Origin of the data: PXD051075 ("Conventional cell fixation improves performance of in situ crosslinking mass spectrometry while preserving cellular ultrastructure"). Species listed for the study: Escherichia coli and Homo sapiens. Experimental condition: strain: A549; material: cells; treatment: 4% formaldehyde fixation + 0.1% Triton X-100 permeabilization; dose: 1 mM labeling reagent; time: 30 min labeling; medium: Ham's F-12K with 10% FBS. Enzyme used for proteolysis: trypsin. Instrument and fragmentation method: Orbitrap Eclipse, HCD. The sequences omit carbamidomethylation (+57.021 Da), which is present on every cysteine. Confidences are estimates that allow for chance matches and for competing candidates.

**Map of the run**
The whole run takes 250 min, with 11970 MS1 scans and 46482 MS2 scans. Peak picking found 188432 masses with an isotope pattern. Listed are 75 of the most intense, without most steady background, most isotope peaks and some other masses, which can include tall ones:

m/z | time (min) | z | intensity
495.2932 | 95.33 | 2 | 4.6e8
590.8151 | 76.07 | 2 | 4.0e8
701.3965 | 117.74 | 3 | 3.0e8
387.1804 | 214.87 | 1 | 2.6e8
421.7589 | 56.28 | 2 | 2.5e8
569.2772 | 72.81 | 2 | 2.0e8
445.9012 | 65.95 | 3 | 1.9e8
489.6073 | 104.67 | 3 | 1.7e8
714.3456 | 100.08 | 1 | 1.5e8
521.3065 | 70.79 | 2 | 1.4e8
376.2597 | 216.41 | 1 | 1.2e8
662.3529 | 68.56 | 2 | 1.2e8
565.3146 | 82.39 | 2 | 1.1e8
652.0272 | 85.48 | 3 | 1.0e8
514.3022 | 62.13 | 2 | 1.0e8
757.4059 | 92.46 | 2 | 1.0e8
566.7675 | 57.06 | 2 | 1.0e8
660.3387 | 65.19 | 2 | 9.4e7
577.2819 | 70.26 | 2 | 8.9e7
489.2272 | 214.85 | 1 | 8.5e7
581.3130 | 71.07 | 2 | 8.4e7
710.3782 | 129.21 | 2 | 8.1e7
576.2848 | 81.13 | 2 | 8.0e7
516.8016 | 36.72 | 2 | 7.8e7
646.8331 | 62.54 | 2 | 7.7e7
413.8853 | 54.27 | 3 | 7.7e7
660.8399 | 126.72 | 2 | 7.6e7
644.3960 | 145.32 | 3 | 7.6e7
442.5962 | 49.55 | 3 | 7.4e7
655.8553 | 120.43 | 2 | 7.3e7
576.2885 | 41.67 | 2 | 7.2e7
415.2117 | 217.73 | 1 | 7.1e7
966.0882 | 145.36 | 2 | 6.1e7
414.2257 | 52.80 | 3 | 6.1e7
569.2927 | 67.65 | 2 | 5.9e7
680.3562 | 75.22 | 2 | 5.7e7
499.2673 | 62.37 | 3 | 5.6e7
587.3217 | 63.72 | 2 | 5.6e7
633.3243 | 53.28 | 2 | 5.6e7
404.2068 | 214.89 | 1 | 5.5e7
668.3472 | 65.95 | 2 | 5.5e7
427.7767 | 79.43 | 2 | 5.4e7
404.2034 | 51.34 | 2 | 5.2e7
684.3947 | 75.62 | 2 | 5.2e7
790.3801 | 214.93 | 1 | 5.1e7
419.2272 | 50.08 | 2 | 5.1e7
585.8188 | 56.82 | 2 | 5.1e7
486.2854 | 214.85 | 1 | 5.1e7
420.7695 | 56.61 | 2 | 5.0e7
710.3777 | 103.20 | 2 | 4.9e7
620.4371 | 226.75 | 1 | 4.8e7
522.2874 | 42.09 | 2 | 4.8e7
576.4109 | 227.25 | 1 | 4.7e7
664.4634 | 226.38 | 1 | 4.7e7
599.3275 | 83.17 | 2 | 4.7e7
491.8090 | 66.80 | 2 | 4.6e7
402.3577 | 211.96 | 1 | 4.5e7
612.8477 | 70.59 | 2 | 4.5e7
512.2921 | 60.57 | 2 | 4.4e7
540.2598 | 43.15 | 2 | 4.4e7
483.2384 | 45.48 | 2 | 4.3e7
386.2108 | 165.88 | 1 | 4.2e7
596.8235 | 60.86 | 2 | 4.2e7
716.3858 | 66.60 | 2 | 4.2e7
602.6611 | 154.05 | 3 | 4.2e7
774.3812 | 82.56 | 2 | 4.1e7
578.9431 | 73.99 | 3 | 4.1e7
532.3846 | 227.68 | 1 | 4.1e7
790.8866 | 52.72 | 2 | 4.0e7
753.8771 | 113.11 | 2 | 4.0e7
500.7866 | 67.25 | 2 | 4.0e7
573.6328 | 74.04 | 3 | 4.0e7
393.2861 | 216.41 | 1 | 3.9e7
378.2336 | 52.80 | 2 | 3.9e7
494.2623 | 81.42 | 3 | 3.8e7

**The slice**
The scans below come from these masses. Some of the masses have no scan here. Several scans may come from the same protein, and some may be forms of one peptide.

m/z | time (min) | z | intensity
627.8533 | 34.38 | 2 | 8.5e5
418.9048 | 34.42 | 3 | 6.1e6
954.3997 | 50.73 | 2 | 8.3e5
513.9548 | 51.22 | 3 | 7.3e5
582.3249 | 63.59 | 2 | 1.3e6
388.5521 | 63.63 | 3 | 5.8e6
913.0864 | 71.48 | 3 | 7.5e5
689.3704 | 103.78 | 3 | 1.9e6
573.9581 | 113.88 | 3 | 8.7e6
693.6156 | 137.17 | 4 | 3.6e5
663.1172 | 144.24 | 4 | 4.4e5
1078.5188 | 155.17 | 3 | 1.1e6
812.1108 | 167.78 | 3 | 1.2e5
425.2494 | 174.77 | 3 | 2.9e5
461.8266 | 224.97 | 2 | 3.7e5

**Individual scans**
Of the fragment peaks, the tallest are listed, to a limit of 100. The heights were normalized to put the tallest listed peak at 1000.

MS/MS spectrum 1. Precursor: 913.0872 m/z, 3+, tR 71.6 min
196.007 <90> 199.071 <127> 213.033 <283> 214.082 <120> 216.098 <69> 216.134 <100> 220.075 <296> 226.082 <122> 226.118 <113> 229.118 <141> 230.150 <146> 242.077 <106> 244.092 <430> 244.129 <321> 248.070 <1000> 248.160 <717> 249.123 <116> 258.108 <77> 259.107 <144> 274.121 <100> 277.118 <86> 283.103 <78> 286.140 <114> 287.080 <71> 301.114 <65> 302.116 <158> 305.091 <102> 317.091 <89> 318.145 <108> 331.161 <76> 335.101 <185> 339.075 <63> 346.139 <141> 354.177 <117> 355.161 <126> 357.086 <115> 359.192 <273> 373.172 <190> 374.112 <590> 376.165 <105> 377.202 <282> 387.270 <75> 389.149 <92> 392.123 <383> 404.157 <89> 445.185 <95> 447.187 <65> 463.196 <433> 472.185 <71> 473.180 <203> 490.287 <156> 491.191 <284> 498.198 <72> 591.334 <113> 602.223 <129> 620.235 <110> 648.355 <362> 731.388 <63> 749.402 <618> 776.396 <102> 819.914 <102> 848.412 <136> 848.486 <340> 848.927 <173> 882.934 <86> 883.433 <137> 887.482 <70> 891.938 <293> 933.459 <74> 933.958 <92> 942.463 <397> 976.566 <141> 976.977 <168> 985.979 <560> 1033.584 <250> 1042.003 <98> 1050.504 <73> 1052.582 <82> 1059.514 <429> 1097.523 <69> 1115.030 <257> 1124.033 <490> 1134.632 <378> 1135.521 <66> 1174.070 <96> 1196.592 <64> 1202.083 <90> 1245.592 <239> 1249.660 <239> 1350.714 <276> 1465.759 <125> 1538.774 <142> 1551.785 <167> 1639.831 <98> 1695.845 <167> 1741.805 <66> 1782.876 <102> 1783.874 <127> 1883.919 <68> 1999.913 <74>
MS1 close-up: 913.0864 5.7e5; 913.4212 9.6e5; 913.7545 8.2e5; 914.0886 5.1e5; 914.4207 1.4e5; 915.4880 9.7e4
Ranked matches:
#1 SCSGVEFSTSGSSNTDTGKVTGTLETK	confident
Protein: Non-selective voltage-gated ion channel VDAC2 (VDAC2, P45880)
Ion assignments: int. NT at 216.098, a2 at 220.075, int. SGV-H2O at 226.118, int. VE at 229.118, y2-H2O at 230.150, int. SGV at 244.129, b2 at 248.070, y2 at 248.160, int. EF-CO at 249.123, int. EF-H2O at 259.107, int. EF at 277.118, int. GVE at 286.140, int. CSG-H2O at 287.080, int. CSG at 305.091, b3-H2O at 317.091, b3 at 335.101, y3-H2O at 359.192, int. SGVE at 373.172, b4-H2O at 374.112, y3 at 377.202, b4 at 392.123, int. CSGV at 404.157, a5 at 463.196, b5-H2O at 473.180, y4 at 490.287, b5 at 491.191, y5 at 591.334, b6-H2O at 602.223, b6 at 620.235, y6 at 648.355, y7-H2O at 731.388, y7 at 749.402, y15^2 at 776.396, y16^2 at 819.914, y18-H2O^2 at 882.934, y18-NH3^2 at 883.433, y18^2 at 891.938, y19-H2O^2 at 933.459, y19-NH3^2 at 933.958, y19^2 at 942.463, y9 at 976.566, y20-H2O^2 at 976.977, y20^2 at 985.979, y10 at 1033.584, y21-H2O^2 at 1050.504, y21^2 at 1059.514, y22-H2O^2 at 1115.030, y22^2 at 1124.033, y11 at 1134.632, y24^2 at 1202.083, y25^2 at 1245.592, y12 at 1249.660, y13 at 1350.714, y15 at 1551.785, y17 at 1695.845, y18 at 1782.876, y18 iso1 at 1783.874, y19 at 1883.919

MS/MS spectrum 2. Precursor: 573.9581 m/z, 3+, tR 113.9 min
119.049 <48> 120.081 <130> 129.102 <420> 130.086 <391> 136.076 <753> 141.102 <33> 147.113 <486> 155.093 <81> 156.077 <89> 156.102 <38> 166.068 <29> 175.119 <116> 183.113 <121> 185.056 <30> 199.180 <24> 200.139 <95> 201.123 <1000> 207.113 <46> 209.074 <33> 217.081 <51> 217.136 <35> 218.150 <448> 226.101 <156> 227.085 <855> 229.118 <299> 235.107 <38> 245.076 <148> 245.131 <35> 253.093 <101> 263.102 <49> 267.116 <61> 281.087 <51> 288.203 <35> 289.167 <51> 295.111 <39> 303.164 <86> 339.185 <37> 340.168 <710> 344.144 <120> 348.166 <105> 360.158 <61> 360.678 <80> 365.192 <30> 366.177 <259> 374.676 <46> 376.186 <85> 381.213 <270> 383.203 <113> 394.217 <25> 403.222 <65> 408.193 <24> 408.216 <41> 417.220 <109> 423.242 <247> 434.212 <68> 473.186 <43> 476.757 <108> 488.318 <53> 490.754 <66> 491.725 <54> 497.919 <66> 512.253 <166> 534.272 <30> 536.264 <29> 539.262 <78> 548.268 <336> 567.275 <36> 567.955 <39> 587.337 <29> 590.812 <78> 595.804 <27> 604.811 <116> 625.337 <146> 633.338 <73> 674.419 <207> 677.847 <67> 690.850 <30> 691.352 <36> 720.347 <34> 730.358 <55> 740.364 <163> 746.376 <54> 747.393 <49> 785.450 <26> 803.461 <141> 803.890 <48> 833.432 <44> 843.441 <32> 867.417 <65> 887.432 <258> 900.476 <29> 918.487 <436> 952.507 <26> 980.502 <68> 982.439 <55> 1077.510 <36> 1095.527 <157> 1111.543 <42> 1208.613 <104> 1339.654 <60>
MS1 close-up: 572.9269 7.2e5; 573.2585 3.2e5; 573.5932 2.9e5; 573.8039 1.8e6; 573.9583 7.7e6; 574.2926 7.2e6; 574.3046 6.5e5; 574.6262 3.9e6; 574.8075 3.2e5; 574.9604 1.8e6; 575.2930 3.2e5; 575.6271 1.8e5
Ranked matches: unknown

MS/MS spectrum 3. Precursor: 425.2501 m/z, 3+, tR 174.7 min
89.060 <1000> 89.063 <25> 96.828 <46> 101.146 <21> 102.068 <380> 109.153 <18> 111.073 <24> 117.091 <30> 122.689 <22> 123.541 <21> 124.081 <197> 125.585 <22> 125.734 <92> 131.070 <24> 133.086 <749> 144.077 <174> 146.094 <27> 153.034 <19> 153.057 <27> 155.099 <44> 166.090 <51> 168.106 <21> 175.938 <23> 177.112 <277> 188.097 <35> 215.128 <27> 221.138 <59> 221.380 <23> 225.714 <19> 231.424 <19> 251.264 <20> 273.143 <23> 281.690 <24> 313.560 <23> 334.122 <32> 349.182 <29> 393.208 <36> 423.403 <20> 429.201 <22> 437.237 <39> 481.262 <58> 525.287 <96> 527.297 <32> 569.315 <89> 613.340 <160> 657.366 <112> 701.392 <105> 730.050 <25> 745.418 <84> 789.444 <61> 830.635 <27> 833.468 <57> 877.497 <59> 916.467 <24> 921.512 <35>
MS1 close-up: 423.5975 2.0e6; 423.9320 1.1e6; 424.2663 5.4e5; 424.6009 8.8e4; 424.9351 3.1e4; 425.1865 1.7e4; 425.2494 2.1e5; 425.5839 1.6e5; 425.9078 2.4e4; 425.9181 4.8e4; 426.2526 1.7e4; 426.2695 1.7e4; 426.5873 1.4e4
Ranked matches: none found

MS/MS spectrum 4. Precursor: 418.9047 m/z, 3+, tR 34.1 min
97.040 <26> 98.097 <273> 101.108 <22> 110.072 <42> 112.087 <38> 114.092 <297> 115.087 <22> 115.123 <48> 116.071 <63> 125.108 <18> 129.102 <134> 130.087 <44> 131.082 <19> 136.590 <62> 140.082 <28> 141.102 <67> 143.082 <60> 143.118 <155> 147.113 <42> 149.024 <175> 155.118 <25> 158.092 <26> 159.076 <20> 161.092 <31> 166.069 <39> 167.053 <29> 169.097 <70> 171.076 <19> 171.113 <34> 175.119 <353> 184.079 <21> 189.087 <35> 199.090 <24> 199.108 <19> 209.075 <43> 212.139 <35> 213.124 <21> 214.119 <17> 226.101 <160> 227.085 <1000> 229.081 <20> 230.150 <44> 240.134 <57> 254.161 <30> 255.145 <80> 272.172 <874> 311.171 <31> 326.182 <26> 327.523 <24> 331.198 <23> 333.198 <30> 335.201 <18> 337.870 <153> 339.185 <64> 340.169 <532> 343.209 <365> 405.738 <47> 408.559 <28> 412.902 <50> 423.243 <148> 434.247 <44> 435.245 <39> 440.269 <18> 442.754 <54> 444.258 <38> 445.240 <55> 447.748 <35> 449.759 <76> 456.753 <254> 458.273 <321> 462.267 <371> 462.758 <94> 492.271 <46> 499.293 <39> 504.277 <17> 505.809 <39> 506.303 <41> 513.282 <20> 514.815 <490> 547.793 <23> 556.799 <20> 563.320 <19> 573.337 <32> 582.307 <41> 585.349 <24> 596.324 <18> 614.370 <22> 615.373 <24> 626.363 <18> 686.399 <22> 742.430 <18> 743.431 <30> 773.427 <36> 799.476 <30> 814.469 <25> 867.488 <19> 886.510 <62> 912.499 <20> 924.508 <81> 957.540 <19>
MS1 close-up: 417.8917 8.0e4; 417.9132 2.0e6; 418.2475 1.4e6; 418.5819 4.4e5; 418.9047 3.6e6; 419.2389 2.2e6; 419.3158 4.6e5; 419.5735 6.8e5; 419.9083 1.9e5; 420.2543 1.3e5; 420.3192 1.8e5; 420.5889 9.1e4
Ranked matches:
#1 MISVRLPDAPR	probable
Protein: Uncharacterized protein (AU473_01410, A0AAN1E625, Escherichia coli)
Ion assignments: imm. R-NH3 at 112.087, y2^2 at 136.590, y1-NH3 at 158.092, y1 at 175.119, y2-H2O at 254.161, y2-NH3 at 255.145, y2 at 272.172, y3-NH3 at 326.182, y3 at 343.209, prec-H2O^3 at 412.902, b8-H2O^2 at 447.748, b8^2 at 456.753, b9^2 at 492.271, b8 at 912.499

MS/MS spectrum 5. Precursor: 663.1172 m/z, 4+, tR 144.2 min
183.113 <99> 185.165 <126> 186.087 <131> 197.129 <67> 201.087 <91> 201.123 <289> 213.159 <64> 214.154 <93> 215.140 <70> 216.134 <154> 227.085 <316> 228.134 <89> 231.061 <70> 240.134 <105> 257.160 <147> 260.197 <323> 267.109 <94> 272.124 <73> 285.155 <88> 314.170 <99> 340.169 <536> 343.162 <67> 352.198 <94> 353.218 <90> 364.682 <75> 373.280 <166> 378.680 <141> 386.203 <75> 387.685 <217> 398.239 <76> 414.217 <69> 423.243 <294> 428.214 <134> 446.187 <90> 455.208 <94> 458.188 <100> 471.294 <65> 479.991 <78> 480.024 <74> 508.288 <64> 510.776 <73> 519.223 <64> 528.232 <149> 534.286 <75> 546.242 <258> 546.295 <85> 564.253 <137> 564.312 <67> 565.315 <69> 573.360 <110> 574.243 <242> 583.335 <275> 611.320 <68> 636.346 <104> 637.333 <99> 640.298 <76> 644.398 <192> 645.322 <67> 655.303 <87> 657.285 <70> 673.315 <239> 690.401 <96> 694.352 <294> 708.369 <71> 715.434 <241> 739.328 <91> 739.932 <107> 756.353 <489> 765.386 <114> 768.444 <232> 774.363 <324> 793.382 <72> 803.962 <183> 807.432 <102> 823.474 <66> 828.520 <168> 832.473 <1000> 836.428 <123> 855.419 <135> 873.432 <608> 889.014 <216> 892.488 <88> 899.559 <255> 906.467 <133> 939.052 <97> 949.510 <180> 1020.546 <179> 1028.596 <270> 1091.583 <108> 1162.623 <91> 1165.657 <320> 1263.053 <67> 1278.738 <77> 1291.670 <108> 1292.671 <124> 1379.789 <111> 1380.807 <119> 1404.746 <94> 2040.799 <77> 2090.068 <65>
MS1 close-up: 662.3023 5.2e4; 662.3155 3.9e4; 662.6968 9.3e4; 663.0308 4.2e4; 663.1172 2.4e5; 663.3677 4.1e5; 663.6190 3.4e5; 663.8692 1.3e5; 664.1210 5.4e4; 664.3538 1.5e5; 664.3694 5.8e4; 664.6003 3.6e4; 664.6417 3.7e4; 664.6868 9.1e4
Ranked matches:
#1 SKDDQVTVIGAGVTLHEALAAAELLK	confident
Protein: Transketolase (TKT, P29401)
Ion assignments: int. VT-H2O at 183.113, int. VI-CO at 185.165, int. GAG at 186.087, int. TL-H2O at 197.129, int. EA at 201.087, int. VT at 201.123, int. VI at 213.159, int. TL at 215.140, b2 at 216.134, int. QV at 228.134, int. DD at 231.061, y2 at 260.197, int. HE at 267.109, int. AAE at 272.124, int. GAGV at 285.155, int. EAL at 314.170, int. DQV at 343.162, int. TLH at 352.198, y3 at 373.280, b7-H2O^2 at 378.680, b7^2 at 387.685, b8-H2O^2 at 428.214, b4 at 446.187, int. DDQV at 458.188, y5 at 573.360, b5 at 574.243, y11^2 at 583.335, y6 at 644.398, a6 at 645.322, b6-H2O at 655.303, b6 at 673.315, y13^2 at 690.401, y7 at 715.434, y14^2 at 739.932, b7-H2O at 756.353, y15^2 at 768.444, b7 at 774.363, y16^2 at 803.962, y17-H2O^2 at 823.474, y8 at 828.520, y17^2 at 832.473, b8-H2O at 855.419, b8 at 873.432, y18^2 at 889.014, y9 at 899.559, y10 at 1028.596, y11 at 1165.657, y12 at 1278.738, y13 at 1379.789

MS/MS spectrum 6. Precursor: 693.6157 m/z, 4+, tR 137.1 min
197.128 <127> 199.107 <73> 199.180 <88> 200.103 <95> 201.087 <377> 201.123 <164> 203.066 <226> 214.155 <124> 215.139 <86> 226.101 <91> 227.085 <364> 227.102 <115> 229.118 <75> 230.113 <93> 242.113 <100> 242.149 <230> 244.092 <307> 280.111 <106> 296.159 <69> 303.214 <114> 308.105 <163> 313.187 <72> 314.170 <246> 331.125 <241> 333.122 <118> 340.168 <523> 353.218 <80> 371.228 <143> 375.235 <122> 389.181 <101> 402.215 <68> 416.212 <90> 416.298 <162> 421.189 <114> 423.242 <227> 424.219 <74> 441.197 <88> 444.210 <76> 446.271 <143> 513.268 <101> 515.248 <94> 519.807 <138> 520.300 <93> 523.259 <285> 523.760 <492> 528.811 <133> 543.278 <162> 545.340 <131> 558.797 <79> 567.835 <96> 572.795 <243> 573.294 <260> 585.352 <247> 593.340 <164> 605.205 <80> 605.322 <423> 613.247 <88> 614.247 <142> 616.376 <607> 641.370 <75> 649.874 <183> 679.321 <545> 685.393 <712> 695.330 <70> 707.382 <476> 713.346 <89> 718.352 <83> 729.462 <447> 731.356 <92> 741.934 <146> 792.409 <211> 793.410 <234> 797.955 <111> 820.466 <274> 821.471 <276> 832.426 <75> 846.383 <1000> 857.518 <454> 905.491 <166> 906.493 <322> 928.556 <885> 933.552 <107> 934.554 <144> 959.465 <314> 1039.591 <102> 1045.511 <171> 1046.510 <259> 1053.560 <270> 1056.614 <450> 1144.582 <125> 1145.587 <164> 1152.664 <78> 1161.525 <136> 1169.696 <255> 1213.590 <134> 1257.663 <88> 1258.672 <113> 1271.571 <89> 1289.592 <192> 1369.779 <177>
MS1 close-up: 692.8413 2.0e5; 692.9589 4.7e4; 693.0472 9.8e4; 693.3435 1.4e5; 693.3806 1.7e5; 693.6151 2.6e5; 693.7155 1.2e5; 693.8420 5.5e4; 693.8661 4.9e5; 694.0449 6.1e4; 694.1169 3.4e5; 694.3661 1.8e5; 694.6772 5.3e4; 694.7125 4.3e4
Ranked matches: not identified

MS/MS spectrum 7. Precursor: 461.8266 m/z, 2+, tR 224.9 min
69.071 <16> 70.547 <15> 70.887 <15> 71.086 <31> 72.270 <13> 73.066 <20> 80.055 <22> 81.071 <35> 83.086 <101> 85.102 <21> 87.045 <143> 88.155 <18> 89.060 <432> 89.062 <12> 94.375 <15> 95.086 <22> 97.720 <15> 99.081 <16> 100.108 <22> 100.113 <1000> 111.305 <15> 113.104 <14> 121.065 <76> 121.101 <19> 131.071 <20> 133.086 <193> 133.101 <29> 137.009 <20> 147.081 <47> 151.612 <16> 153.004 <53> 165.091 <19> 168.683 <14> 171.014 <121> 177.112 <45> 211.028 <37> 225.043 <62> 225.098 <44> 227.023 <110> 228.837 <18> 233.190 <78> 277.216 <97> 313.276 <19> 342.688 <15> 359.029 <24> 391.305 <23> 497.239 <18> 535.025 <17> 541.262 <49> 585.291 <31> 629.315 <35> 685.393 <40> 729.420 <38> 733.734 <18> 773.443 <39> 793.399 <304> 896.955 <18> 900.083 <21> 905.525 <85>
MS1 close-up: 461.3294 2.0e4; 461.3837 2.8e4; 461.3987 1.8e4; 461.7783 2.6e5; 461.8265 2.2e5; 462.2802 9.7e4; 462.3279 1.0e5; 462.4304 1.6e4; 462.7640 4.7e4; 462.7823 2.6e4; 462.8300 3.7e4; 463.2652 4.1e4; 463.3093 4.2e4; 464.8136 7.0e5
Ranked matches: unknown

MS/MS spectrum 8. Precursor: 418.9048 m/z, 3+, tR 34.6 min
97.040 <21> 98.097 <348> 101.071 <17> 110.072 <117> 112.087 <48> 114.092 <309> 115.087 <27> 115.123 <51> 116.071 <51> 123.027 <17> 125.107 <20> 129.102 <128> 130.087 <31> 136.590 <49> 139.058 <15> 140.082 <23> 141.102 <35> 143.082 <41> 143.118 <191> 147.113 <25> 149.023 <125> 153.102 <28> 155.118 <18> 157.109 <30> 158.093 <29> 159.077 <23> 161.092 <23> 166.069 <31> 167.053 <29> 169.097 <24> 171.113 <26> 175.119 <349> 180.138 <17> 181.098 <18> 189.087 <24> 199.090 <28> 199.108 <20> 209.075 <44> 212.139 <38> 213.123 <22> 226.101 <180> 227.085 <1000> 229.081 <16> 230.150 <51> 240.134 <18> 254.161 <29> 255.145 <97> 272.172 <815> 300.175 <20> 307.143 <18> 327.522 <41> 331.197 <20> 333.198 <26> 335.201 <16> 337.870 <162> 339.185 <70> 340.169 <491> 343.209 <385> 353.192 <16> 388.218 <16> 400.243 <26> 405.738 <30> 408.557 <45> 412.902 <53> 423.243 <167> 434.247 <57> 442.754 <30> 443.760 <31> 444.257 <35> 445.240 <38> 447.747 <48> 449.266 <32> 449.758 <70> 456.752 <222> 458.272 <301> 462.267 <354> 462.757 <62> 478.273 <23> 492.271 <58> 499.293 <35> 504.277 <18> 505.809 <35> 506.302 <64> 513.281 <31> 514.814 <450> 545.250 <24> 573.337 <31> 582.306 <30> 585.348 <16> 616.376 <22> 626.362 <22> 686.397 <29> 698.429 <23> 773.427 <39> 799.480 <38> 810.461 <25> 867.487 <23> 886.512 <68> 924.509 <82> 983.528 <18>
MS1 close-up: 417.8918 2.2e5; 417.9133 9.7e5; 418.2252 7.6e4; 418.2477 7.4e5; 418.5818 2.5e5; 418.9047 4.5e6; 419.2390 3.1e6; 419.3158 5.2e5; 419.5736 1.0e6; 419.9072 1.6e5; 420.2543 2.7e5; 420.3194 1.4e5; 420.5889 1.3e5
Same precursor as scan 4. The peaks in common include scan 4's b8^2, b9^2, y1, y2, y2^2 and y3.
Ranked matches:
#1 MISVRLPDAPR	probable
Protein: Uncharacterized protein (AU473_01410, A0AAN1E625, Escherichia coli)
Ion assignments: imm. R-NH3 at 112.087, y2^2 at 136.590, y1-H2O at 157.109, y1-NH3 at 158.093, y1 at 175.119, y2-H2O at 254.161, y2-NH3 at 255.145, y2 at 272.172, y3 at 343.209, prec-H2O^3 at 412.902, b8-H2O^2 at 447.747, b8^2 at 456.752, b9^2 at 492.271, b9 at 983.528

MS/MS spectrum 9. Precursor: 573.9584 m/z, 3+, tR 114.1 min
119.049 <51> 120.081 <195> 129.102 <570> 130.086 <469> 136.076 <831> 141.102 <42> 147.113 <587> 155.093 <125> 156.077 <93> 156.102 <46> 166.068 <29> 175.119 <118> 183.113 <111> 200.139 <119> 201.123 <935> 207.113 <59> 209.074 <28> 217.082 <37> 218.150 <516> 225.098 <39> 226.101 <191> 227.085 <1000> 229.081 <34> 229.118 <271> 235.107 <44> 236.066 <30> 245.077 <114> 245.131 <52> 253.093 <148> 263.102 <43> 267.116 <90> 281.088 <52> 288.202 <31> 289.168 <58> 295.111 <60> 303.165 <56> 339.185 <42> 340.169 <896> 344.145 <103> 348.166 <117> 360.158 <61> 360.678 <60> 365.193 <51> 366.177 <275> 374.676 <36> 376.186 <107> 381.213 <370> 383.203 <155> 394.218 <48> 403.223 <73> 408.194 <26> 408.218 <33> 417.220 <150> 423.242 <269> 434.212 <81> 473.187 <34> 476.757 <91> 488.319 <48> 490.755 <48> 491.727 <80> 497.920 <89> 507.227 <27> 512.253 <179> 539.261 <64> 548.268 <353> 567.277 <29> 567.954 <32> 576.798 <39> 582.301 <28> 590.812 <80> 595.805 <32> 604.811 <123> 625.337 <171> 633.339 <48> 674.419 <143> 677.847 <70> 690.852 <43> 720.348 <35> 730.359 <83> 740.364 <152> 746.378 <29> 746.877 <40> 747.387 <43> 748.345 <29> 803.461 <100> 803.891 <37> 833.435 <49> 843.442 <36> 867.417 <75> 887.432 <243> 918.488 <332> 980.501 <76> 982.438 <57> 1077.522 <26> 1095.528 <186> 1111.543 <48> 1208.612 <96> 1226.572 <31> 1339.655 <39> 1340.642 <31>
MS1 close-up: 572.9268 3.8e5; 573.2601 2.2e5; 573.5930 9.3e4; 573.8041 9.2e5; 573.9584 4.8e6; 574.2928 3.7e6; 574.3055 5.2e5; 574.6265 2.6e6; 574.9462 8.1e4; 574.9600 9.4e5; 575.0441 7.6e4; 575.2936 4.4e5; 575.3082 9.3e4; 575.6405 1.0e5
Ranked matches: no reliable match

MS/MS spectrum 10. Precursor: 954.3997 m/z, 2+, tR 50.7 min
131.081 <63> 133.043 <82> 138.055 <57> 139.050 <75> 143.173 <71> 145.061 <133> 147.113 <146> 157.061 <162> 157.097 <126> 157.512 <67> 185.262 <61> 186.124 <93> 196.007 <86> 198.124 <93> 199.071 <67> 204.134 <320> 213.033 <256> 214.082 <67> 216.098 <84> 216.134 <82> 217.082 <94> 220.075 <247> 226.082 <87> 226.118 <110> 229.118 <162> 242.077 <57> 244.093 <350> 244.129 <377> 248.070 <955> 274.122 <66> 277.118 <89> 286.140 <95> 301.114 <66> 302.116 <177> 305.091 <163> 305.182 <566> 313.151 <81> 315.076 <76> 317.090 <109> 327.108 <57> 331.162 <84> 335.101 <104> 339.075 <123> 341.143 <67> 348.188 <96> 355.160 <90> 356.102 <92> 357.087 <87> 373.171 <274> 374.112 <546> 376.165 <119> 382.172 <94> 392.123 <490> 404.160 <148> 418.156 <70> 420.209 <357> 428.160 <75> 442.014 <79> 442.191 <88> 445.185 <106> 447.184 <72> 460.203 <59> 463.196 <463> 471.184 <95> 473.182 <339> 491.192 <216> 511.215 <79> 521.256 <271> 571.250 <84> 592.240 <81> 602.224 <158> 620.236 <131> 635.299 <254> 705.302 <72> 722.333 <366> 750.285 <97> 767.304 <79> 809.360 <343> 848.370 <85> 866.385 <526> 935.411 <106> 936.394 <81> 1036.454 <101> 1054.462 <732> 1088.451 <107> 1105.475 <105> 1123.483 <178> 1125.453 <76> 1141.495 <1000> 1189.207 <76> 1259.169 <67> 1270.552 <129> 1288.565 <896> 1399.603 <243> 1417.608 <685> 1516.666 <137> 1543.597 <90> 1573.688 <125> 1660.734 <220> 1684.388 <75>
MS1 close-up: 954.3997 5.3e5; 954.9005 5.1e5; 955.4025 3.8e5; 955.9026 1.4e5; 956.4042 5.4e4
Against scan 1, the neutral mass is about 829.45 Da lighter. Recurring here: that scan's b2, b3, b4, b5 and b6. Shifted by that mass: scan 1's y9 to 147.113 (y1 here), y10 to 204.134 (y2 here), y11 to 305.182 (y3 here), y12 to 420.209 (y4 here), y13 to 521.256 (y5 here).
Ranked matches:
#1 SCSGVEFSTSGSSNTDTGK	confident
Protein: Non-selective voltage-gated ion channel VDAC2 (VDAC2, P45880)
Ion assignments: imm. C(cam) at 133.043, int. SG at 145.061, y1 at 147.113, int. GV at 157.097, y2-H2O at 186.124, int. TD-H2O at 199.071, y2 at 204.134, int. NT at 216.098, int. TD at 217.082, a2 at 220.075, int. SGV-H2O at 226.118, int. VE at 229.118, int. SGV at 244.129, b2 at 248.070, int. EF at 277.118, int. GVE at 286.140, int. CSG at 305.091, y3 at 305.182, b3-H2O at 317.090, b3 at 335.101, int. SGVE at 373.171, b4-H2O at 374.112, b4 at 392.123, int. CSGV at 404.160, int. SNTD at 418.156, y4 at 420.209, a5 at 463.196, b5-H2O at 473.182, b5 at 491.192, y5 at 521.256, y12^2 at 571.250, a6 at 592.240, b6-H2O at 602.224, b6 at 620.236, y6 at 635.299, y7-NH3 at 705.302, y7 at 722.333, b7 at 767.304, y8 at 809.360, y9-H2O at 848.370, y9 at 866.385, y10-H2O at 935.411, y10-NH3 at 936.394, y11-H2O at 1036.454, y11 at 1054.462, y12-H2O at 1123.483, y12 at 1141.495, y13-H2O at 1270.552, y13 at 1288.565, y14-H2O at 1399.603, y14 at 1417.608, y15 at 1516.666, y16 at 1573.688, y17 at 1660.734

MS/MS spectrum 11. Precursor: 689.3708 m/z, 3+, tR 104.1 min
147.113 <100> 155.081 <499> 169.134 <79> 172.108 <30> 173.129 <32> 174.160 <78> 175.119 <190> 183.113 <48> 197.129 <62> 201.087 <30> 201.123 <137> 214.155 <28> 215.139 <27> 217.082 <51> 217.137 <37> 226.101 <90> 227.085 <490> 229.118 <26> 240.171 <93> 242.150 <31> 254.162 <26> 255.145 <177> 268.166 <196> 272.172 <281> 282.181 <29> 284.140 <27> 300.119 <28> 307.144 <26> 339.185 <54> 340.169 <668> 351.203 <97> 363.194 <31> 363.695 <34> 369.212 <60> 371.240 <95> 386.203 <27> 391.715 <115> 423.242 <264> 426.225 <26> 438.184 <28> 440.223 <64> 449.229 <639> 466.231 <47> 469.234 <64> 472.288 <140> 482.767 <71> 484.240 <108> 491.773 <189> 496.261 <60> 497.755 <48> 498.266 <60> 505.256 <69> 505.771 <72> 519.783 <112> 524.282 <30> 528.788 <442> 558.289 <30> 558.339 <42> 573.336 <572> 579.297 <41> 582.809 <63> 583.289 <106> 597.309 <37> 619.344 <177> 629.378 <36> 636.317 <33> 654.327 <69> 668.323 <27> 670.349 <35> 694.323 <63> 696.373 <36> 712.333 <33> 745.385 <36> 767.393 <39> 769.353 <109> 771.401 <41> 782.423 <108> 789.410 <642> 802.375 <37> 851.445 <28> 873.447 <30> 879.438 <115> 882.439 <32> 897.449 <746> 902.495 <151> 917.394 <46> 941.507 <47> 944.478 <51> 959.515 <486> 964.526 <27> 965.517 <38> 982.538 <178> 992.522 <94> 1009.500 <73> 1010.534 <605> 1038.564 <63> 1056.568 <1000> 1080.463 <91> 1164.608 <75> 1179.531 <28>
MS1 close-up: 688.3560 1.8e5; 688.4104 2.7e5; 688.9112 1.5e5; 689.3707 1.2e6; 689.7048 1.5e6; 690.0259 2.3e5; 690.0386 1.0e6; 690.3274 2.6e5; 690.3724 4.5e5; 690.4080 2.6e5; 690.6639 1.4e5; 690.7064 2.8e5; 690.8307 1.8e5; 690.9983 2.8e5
Ranked matches:
#1 LCVPAPLSTAPGAREGRSAR	likely
Protein: Ras association domain-containing protein 5 (RASSF5, Q8WWW0), if the peptide is right
Ion assignments: y1 at 175.119, int. VPA at 268.166, int. APL at 282.181, int. APLS at 369.212, y10-H2O^2 at 519.783, y10^2 at 528.788, b14^2 at 696.373, b16^2 at 789.410, y8 at 902.495, y9-H2O at 941.507, y9 at 959.515, a10 at 982.538, b10-H2O at 992.522, b10 at 1010.534, y10-H2O at 1038.564, y10 at 1056.568, b12 at 1164.608

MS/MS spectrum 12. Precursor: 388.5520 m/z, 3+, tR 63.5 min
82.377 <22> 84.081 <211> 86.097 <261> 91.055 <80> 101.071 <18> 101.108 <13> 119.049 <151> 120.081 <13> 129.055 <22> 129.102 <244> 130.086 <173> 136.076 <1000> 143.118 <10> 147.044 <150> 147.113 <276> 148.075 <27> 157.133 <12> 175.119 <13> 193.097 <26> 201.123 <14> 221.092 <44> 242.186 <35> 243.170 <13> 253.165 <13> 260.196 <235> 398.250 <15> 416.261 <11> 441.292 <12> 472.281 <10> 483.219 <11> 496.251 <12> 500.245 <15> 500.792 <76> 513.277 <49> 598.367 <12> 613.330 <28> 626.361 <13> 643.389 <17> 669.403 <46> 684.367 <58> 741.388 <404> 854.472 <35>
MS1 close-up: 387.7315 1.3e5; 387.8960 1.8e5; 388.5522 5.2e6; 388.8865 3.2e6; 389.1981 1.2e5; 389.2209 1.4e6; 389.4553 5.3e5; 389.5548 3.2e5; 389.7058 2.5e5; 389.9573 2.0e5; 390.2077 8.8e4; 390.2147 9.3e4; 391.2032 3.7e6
Ranked matches:
#1 YGAIRDIDLK	probable
Protein: Serine/arginine-rich splicing factor 1 (SRSF1, Q07955)
Ion assignments: imm. K-NH3 at 84.081, imm. L/I at 86.097, imm. K at 101.108, y1-H2O at 129.102, y1-NH3 at 130.086, imm. Y at 136.076, y1 at 147.113, a2 at 193.097, b2 at 221.092, y2-H2O at 242.186, y2-NH3 at 243.170, y2 at 260.196, int. GAIR at 398.250, y8^2 at 472.281, int. RDID at 500.245, y9^2 at 500.792

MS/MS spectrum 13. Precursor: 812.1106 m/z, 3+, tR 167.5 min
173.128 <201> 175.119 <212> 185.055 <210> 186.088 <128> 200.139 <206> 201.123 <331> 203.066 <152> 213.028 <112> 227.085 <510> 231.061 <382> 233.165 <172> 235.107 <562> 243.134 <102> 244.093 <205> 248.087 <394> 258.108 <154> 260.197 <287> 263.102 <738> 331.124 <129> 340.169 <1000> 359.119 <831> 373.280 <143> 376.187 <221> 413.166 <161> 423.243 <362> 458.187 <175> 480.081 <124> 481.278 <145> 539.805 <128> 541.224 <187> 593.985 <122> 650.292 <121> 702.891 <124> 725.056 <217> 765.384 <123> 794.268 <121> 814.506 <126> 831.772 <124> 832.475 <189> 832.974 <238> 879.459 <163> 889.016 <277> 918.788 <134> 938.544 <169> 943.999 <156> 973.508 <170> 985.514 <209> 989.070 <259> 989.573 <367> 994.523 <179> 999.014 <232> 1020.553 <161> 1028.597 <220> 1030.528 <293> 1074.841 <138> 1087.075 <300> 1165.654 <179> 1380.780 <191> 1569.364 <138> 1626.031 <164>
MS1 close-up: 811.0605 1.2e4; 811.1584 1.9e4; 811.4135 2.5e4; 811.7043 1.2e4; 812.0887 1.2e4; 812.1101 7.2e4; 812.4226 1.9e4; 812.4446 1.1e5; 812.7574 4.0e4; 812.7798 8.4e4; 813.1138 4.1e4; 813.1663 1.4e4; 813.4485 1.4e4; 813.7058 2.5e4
Against scan 5, the neutral mass is about 215.13 Da lighter. Recurring here: scan 5's y2, y3, y10, y11, y17^2 and y18^2. Shifted by that mass: that scan's b4 to 231.061 (b2 here), b5 to 359.119 (b3 here), b6 to 458.187 (b4 here).
Ranked matches:
#1 DDQVTVIGAGVTLHEALAAAELLK	probable
Protein: Transketolase (TKT, P29401)
Ion assignments: int. GAG at 186.088, a2 at 203.066, b2 at 231.061, y2 at 260.197, a3 at 331.124, b3 at 359.119, y3 at 373.280, b4 at 458.187, b5-H2O at 541.224, y17^2 at 832.475, y17^2 iso1 at 832.974, y18^2 at 889.016, y19^2 at 938.544, y20^2 at 989.070, y20^2 iso1 at 989.573, y10 at 1028.597, y11 at 1165.654

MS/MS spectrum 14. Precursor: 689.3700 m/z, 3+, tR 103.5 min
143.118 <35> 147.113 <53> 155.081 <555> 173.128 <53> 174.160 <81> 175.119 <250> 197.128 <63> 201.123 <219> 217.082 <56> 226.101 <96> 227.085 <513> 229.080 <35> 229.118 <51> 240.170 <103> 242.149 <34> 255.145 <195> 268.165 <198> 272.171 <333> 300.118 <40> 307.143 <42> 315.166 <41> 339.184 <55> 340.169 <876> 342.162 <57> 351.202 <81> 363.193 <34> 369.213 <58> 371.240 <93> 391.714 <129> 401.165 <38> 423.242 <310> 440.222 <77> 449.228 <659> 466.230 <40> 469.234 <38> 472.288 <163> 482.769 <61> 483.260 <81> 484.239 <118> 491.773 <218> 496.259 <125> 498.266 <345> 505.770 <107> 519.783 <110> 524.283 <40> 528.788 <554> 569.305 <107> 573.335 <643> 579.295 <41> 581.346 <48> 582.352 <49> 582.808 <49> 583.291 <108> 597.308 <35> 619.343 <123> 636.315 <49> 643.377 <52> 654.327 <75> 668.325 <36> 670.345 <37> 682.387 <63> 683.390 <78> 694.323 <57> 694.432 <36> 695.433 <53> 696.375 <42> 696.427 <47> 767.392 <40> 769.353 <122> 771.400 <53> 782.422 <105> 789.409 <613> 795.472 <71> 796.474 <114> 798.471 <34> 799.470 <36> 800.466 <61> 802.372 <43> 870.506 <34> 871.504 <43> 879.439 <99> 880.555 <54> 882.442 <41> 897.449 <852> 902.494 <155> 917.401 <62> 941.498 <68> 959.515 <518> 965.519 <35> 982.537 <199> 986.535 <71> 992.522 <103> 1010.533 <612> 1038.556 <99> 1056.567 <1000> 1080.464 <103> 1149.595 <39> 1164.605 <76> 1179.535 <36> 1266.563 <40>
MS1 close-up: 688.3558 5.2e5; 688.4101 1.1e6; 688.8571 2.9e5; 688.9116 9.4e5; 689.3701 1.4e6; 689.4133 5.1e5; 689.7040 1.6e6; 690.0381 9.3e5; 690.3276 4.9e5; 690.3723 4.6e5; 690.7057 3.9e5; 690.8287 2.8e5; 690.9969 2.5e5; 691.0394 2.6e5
Ranked matches:
#1 LCVPAPLSTAPGAREGRSAR	probable
Protein: Ras association domain-containing protein 5 (RASSF5, Q8WWW0)
Ion assignments: y1 at 175.119, int. VPA at 268.165, int. APLS at 369.213, y10-H2O^2 at 519.783, y10^2 at 528.788, b14^2 at 696.375, b16^2 at 789.409, y8 at 902.494, y9-H2O at 941.498, y9 at 959.515, a10 at 982.537, b10-H2O at 992.522, b10 at 1010.533, y10-H2O at 1038.556, y10 at 1056.567, b12 at 1164.605

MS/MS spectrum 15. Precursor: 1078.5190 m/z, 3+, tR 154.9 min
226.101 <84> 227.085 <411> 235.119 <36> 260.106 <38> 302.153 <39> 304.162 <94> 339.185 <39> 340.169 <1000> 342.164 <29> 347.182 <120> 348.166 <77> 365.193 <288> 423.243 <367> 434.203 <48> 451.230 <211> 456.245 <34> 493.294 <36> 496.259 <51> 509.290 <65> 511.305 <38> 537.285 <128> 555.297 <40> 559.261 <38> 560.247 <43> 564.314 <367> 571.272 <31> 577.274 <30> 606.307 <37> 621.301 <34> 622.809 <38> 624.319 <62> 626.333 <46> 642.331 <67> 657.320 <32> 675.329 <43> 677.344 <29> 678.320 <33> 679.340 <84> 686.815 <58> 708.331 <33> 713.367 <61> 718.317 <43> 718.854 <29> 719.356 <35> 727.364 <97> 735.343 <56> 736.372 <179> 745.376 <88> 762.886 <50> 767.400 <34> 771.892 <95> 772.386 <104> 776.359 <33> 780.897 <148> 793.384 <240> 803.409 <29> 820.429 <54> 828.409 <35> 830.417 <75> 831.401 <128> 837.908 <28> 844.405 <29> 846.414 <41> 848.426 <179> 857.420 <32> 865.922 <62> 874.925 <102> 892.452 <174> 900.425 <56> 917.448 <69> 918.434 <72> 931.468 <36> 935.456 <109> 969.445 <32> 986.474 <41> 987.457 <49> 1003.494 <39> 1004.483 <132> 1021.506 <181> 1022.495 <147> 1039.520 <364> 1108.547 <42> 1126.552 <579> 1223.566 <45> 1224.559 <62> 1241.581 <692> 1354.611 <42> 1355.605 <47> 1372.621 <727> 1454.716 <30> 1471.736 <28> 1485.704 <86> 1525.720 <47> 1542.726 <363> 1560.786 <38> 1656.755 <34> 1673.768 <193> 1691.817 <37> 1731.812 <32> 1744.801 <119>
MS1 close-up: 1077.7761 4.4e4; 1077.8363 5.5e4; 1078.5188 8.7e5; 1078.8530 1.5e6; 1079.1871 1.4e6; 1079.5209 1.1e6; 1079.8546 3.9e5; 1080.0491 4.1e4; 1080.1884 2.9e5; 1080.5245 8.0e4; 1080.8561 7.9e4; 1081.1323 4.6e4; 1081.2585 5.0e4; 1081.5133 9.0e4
Ranked matches:
#1 VGCFKYSPVEGADANALPDQVPEEVKEER	unlikely
Ion assignments: y2 at 304.162, y11^2 at 679.340, y12-H2O^2 at 718.854, y12-NH3^2 at 719.356, y6-NH3 at 772.386, y7-H2O at 900.425, b19-H2O^2 at 987.457, b11 at 1224.559, y12 at 1454.716

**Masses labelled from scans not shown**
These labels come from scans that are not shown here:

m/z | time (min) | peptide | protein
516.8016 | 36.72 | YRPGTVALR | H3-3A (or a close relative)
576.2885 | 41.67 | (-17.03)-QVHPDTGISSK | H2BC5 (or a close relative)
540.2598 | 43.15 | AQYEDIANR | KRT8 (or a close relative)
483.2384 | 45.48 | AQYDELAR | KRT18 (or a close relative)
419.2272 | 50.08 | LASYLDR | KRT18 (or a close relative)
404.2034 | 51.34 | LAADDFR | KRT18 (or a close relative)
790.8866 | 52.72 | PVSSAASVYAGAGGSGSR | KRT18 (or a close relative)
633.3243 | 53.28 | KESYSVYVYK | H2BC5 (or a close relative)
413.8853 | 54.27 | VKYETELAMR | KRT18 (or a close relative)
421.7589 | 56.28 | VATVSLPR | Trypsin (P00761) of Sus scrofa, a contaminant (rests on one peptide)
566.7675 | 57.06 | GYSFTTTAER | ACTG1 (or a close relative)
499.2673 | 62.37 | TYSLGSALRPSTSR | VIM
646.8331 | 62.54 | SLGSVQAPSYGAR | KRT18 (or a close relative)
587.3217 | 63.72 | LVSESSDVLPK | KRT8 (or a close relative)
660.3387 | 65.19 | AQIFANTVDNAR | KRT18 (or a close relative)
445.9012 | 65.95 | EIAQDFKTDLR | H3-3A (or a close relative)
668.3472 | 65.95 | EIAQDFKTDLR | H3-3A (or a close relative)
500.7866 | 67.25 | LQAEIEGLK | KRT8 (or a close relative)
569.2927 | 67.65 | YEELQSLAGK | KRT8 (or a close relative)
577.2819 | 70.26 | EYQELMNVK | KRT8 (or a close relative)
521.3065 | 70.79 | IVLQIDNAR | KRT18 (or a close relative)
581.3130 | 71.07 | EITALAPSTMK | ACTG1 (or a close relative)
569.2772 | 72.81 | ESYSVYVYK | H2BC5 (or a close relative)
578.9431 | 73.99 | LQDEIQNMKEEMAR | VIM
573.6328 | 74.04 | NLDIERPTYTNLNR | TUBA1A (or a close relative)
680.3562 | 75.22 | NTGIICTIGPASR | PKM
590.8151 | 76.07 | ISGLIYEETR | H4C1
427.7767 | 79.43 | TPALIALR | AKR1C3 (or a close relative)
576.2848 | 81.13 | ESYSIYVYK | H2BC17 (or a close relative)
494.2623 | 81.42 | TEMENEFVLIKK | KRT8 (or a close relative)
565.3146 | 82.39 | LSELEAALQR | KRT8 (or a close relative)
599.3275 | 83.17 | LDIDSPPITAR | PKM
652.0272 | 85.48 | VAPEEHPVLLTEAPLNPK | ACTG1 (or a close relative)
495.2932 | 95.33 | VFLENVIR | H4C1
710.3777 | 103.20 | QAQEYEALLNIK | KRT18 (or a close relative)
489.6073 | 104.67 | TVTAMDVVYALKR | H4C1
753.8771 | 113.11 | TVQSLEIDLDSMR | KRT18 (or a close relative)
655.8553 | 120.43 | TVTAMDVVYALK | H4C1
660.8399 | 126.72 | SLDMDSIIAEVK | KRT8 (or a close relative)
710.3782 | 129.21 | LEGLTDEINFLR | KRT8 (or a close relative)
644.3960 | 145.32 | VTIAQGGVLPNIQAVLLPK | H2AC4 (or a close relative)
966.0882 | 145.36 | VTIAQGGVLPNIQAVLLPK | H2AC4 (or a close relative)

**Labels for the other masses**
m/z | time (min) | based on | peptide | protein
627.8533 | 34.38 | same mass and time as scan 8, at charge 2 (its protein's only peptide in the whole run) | MISVRLPDAPR | Uncharacterized protein (A0AAN1E625) (rests on one peptide)
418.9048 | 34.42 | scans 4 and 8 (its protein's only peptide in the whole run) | MISVRLPDAPR | Uncharacterized protein (A0AAN1E625) (rests on one peptide)
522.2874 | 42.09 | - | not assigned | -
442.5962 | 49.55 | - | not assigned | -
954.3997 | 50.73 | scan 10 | SCSGVEFSTSGSSNTDTGK | VDAC2
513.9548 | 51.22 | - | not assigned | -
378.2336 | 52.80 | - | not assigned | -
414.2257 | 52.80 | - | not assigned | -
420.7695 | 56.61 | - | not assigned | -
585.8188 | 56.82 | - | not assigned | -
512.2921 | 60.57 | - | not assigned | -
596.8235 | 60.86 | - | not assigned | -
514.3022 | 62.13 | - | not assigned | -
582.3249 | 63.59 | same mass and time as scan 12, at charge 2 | YGAIRDIDLK | SRSF1
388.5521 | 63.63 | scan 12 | YGAIRDIDLK | SRSF1
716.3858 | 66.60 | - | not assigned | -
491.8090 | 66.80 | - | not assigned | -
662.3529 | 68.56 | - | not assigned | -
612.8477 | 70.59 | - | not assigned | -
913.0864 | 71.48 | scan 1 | SCSGVEFSTSGSSNTDTGKVTGTLETK | VDAC2
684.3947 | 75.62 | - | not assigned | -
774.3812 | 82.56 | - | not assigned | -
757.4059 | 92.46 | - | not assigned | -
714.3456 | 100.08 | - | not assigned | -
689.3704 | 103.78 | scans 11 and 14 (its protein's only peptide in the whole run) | LCVPAPLSTAPGAREGRSAR | RASSF5 (rests on one peptide)
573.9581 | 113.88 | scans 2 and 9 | not assigned | -
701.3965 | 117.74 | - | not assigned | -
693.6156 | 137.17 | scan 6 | not assigned | -
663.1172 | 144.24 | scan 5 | SKDDQVTVIGAGVTLHEALAAAELLK | TKT
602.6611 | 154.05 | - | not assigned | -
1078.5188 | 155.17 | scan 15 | VGCFKYSPVEGADANALPDQVPEEVKEER (only a guess) | -
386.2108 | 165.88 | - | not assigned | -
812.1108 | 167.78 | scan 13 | DDQVTVIGAGVTLHEALAAAELLK | TKT
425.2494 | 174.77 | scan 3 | not assigned | -
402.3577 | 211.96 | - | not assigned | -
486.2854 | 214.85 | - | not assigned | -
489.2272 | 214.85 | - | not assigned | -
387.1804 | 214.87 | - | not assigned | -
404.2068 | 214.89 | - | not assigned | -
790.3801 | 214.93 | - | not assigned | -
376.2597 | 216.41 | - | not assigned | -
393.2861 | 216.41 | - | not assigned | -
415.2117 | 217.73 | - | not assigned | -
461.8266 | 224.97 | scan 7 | not assigned | -
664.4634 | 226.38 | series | probably an ethoxylated polymer, in a series with steps of C2H4O | -
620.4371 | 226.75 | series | probably an ethoxylated polymer, in a series with steps of C2H4O | -
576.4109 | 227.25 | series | probably an ethoxylated polymer, in a series with steps of C2H4O | -
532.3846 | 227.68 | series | probably an ethoxylated polymer, in a series with steps of C2H4O | -

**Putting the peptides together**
- Scans 1 and 10: 2 peptides of Non-selective voltage-gated ion channel VDAC2 (VDAC2, P45880). These scans cover residues 46-72 of its 294 residues.
- Scans 5 and 13: 2 peptides of Transketolase (TKT, P29401). These scans cover residues 498-523 of its 623 residues.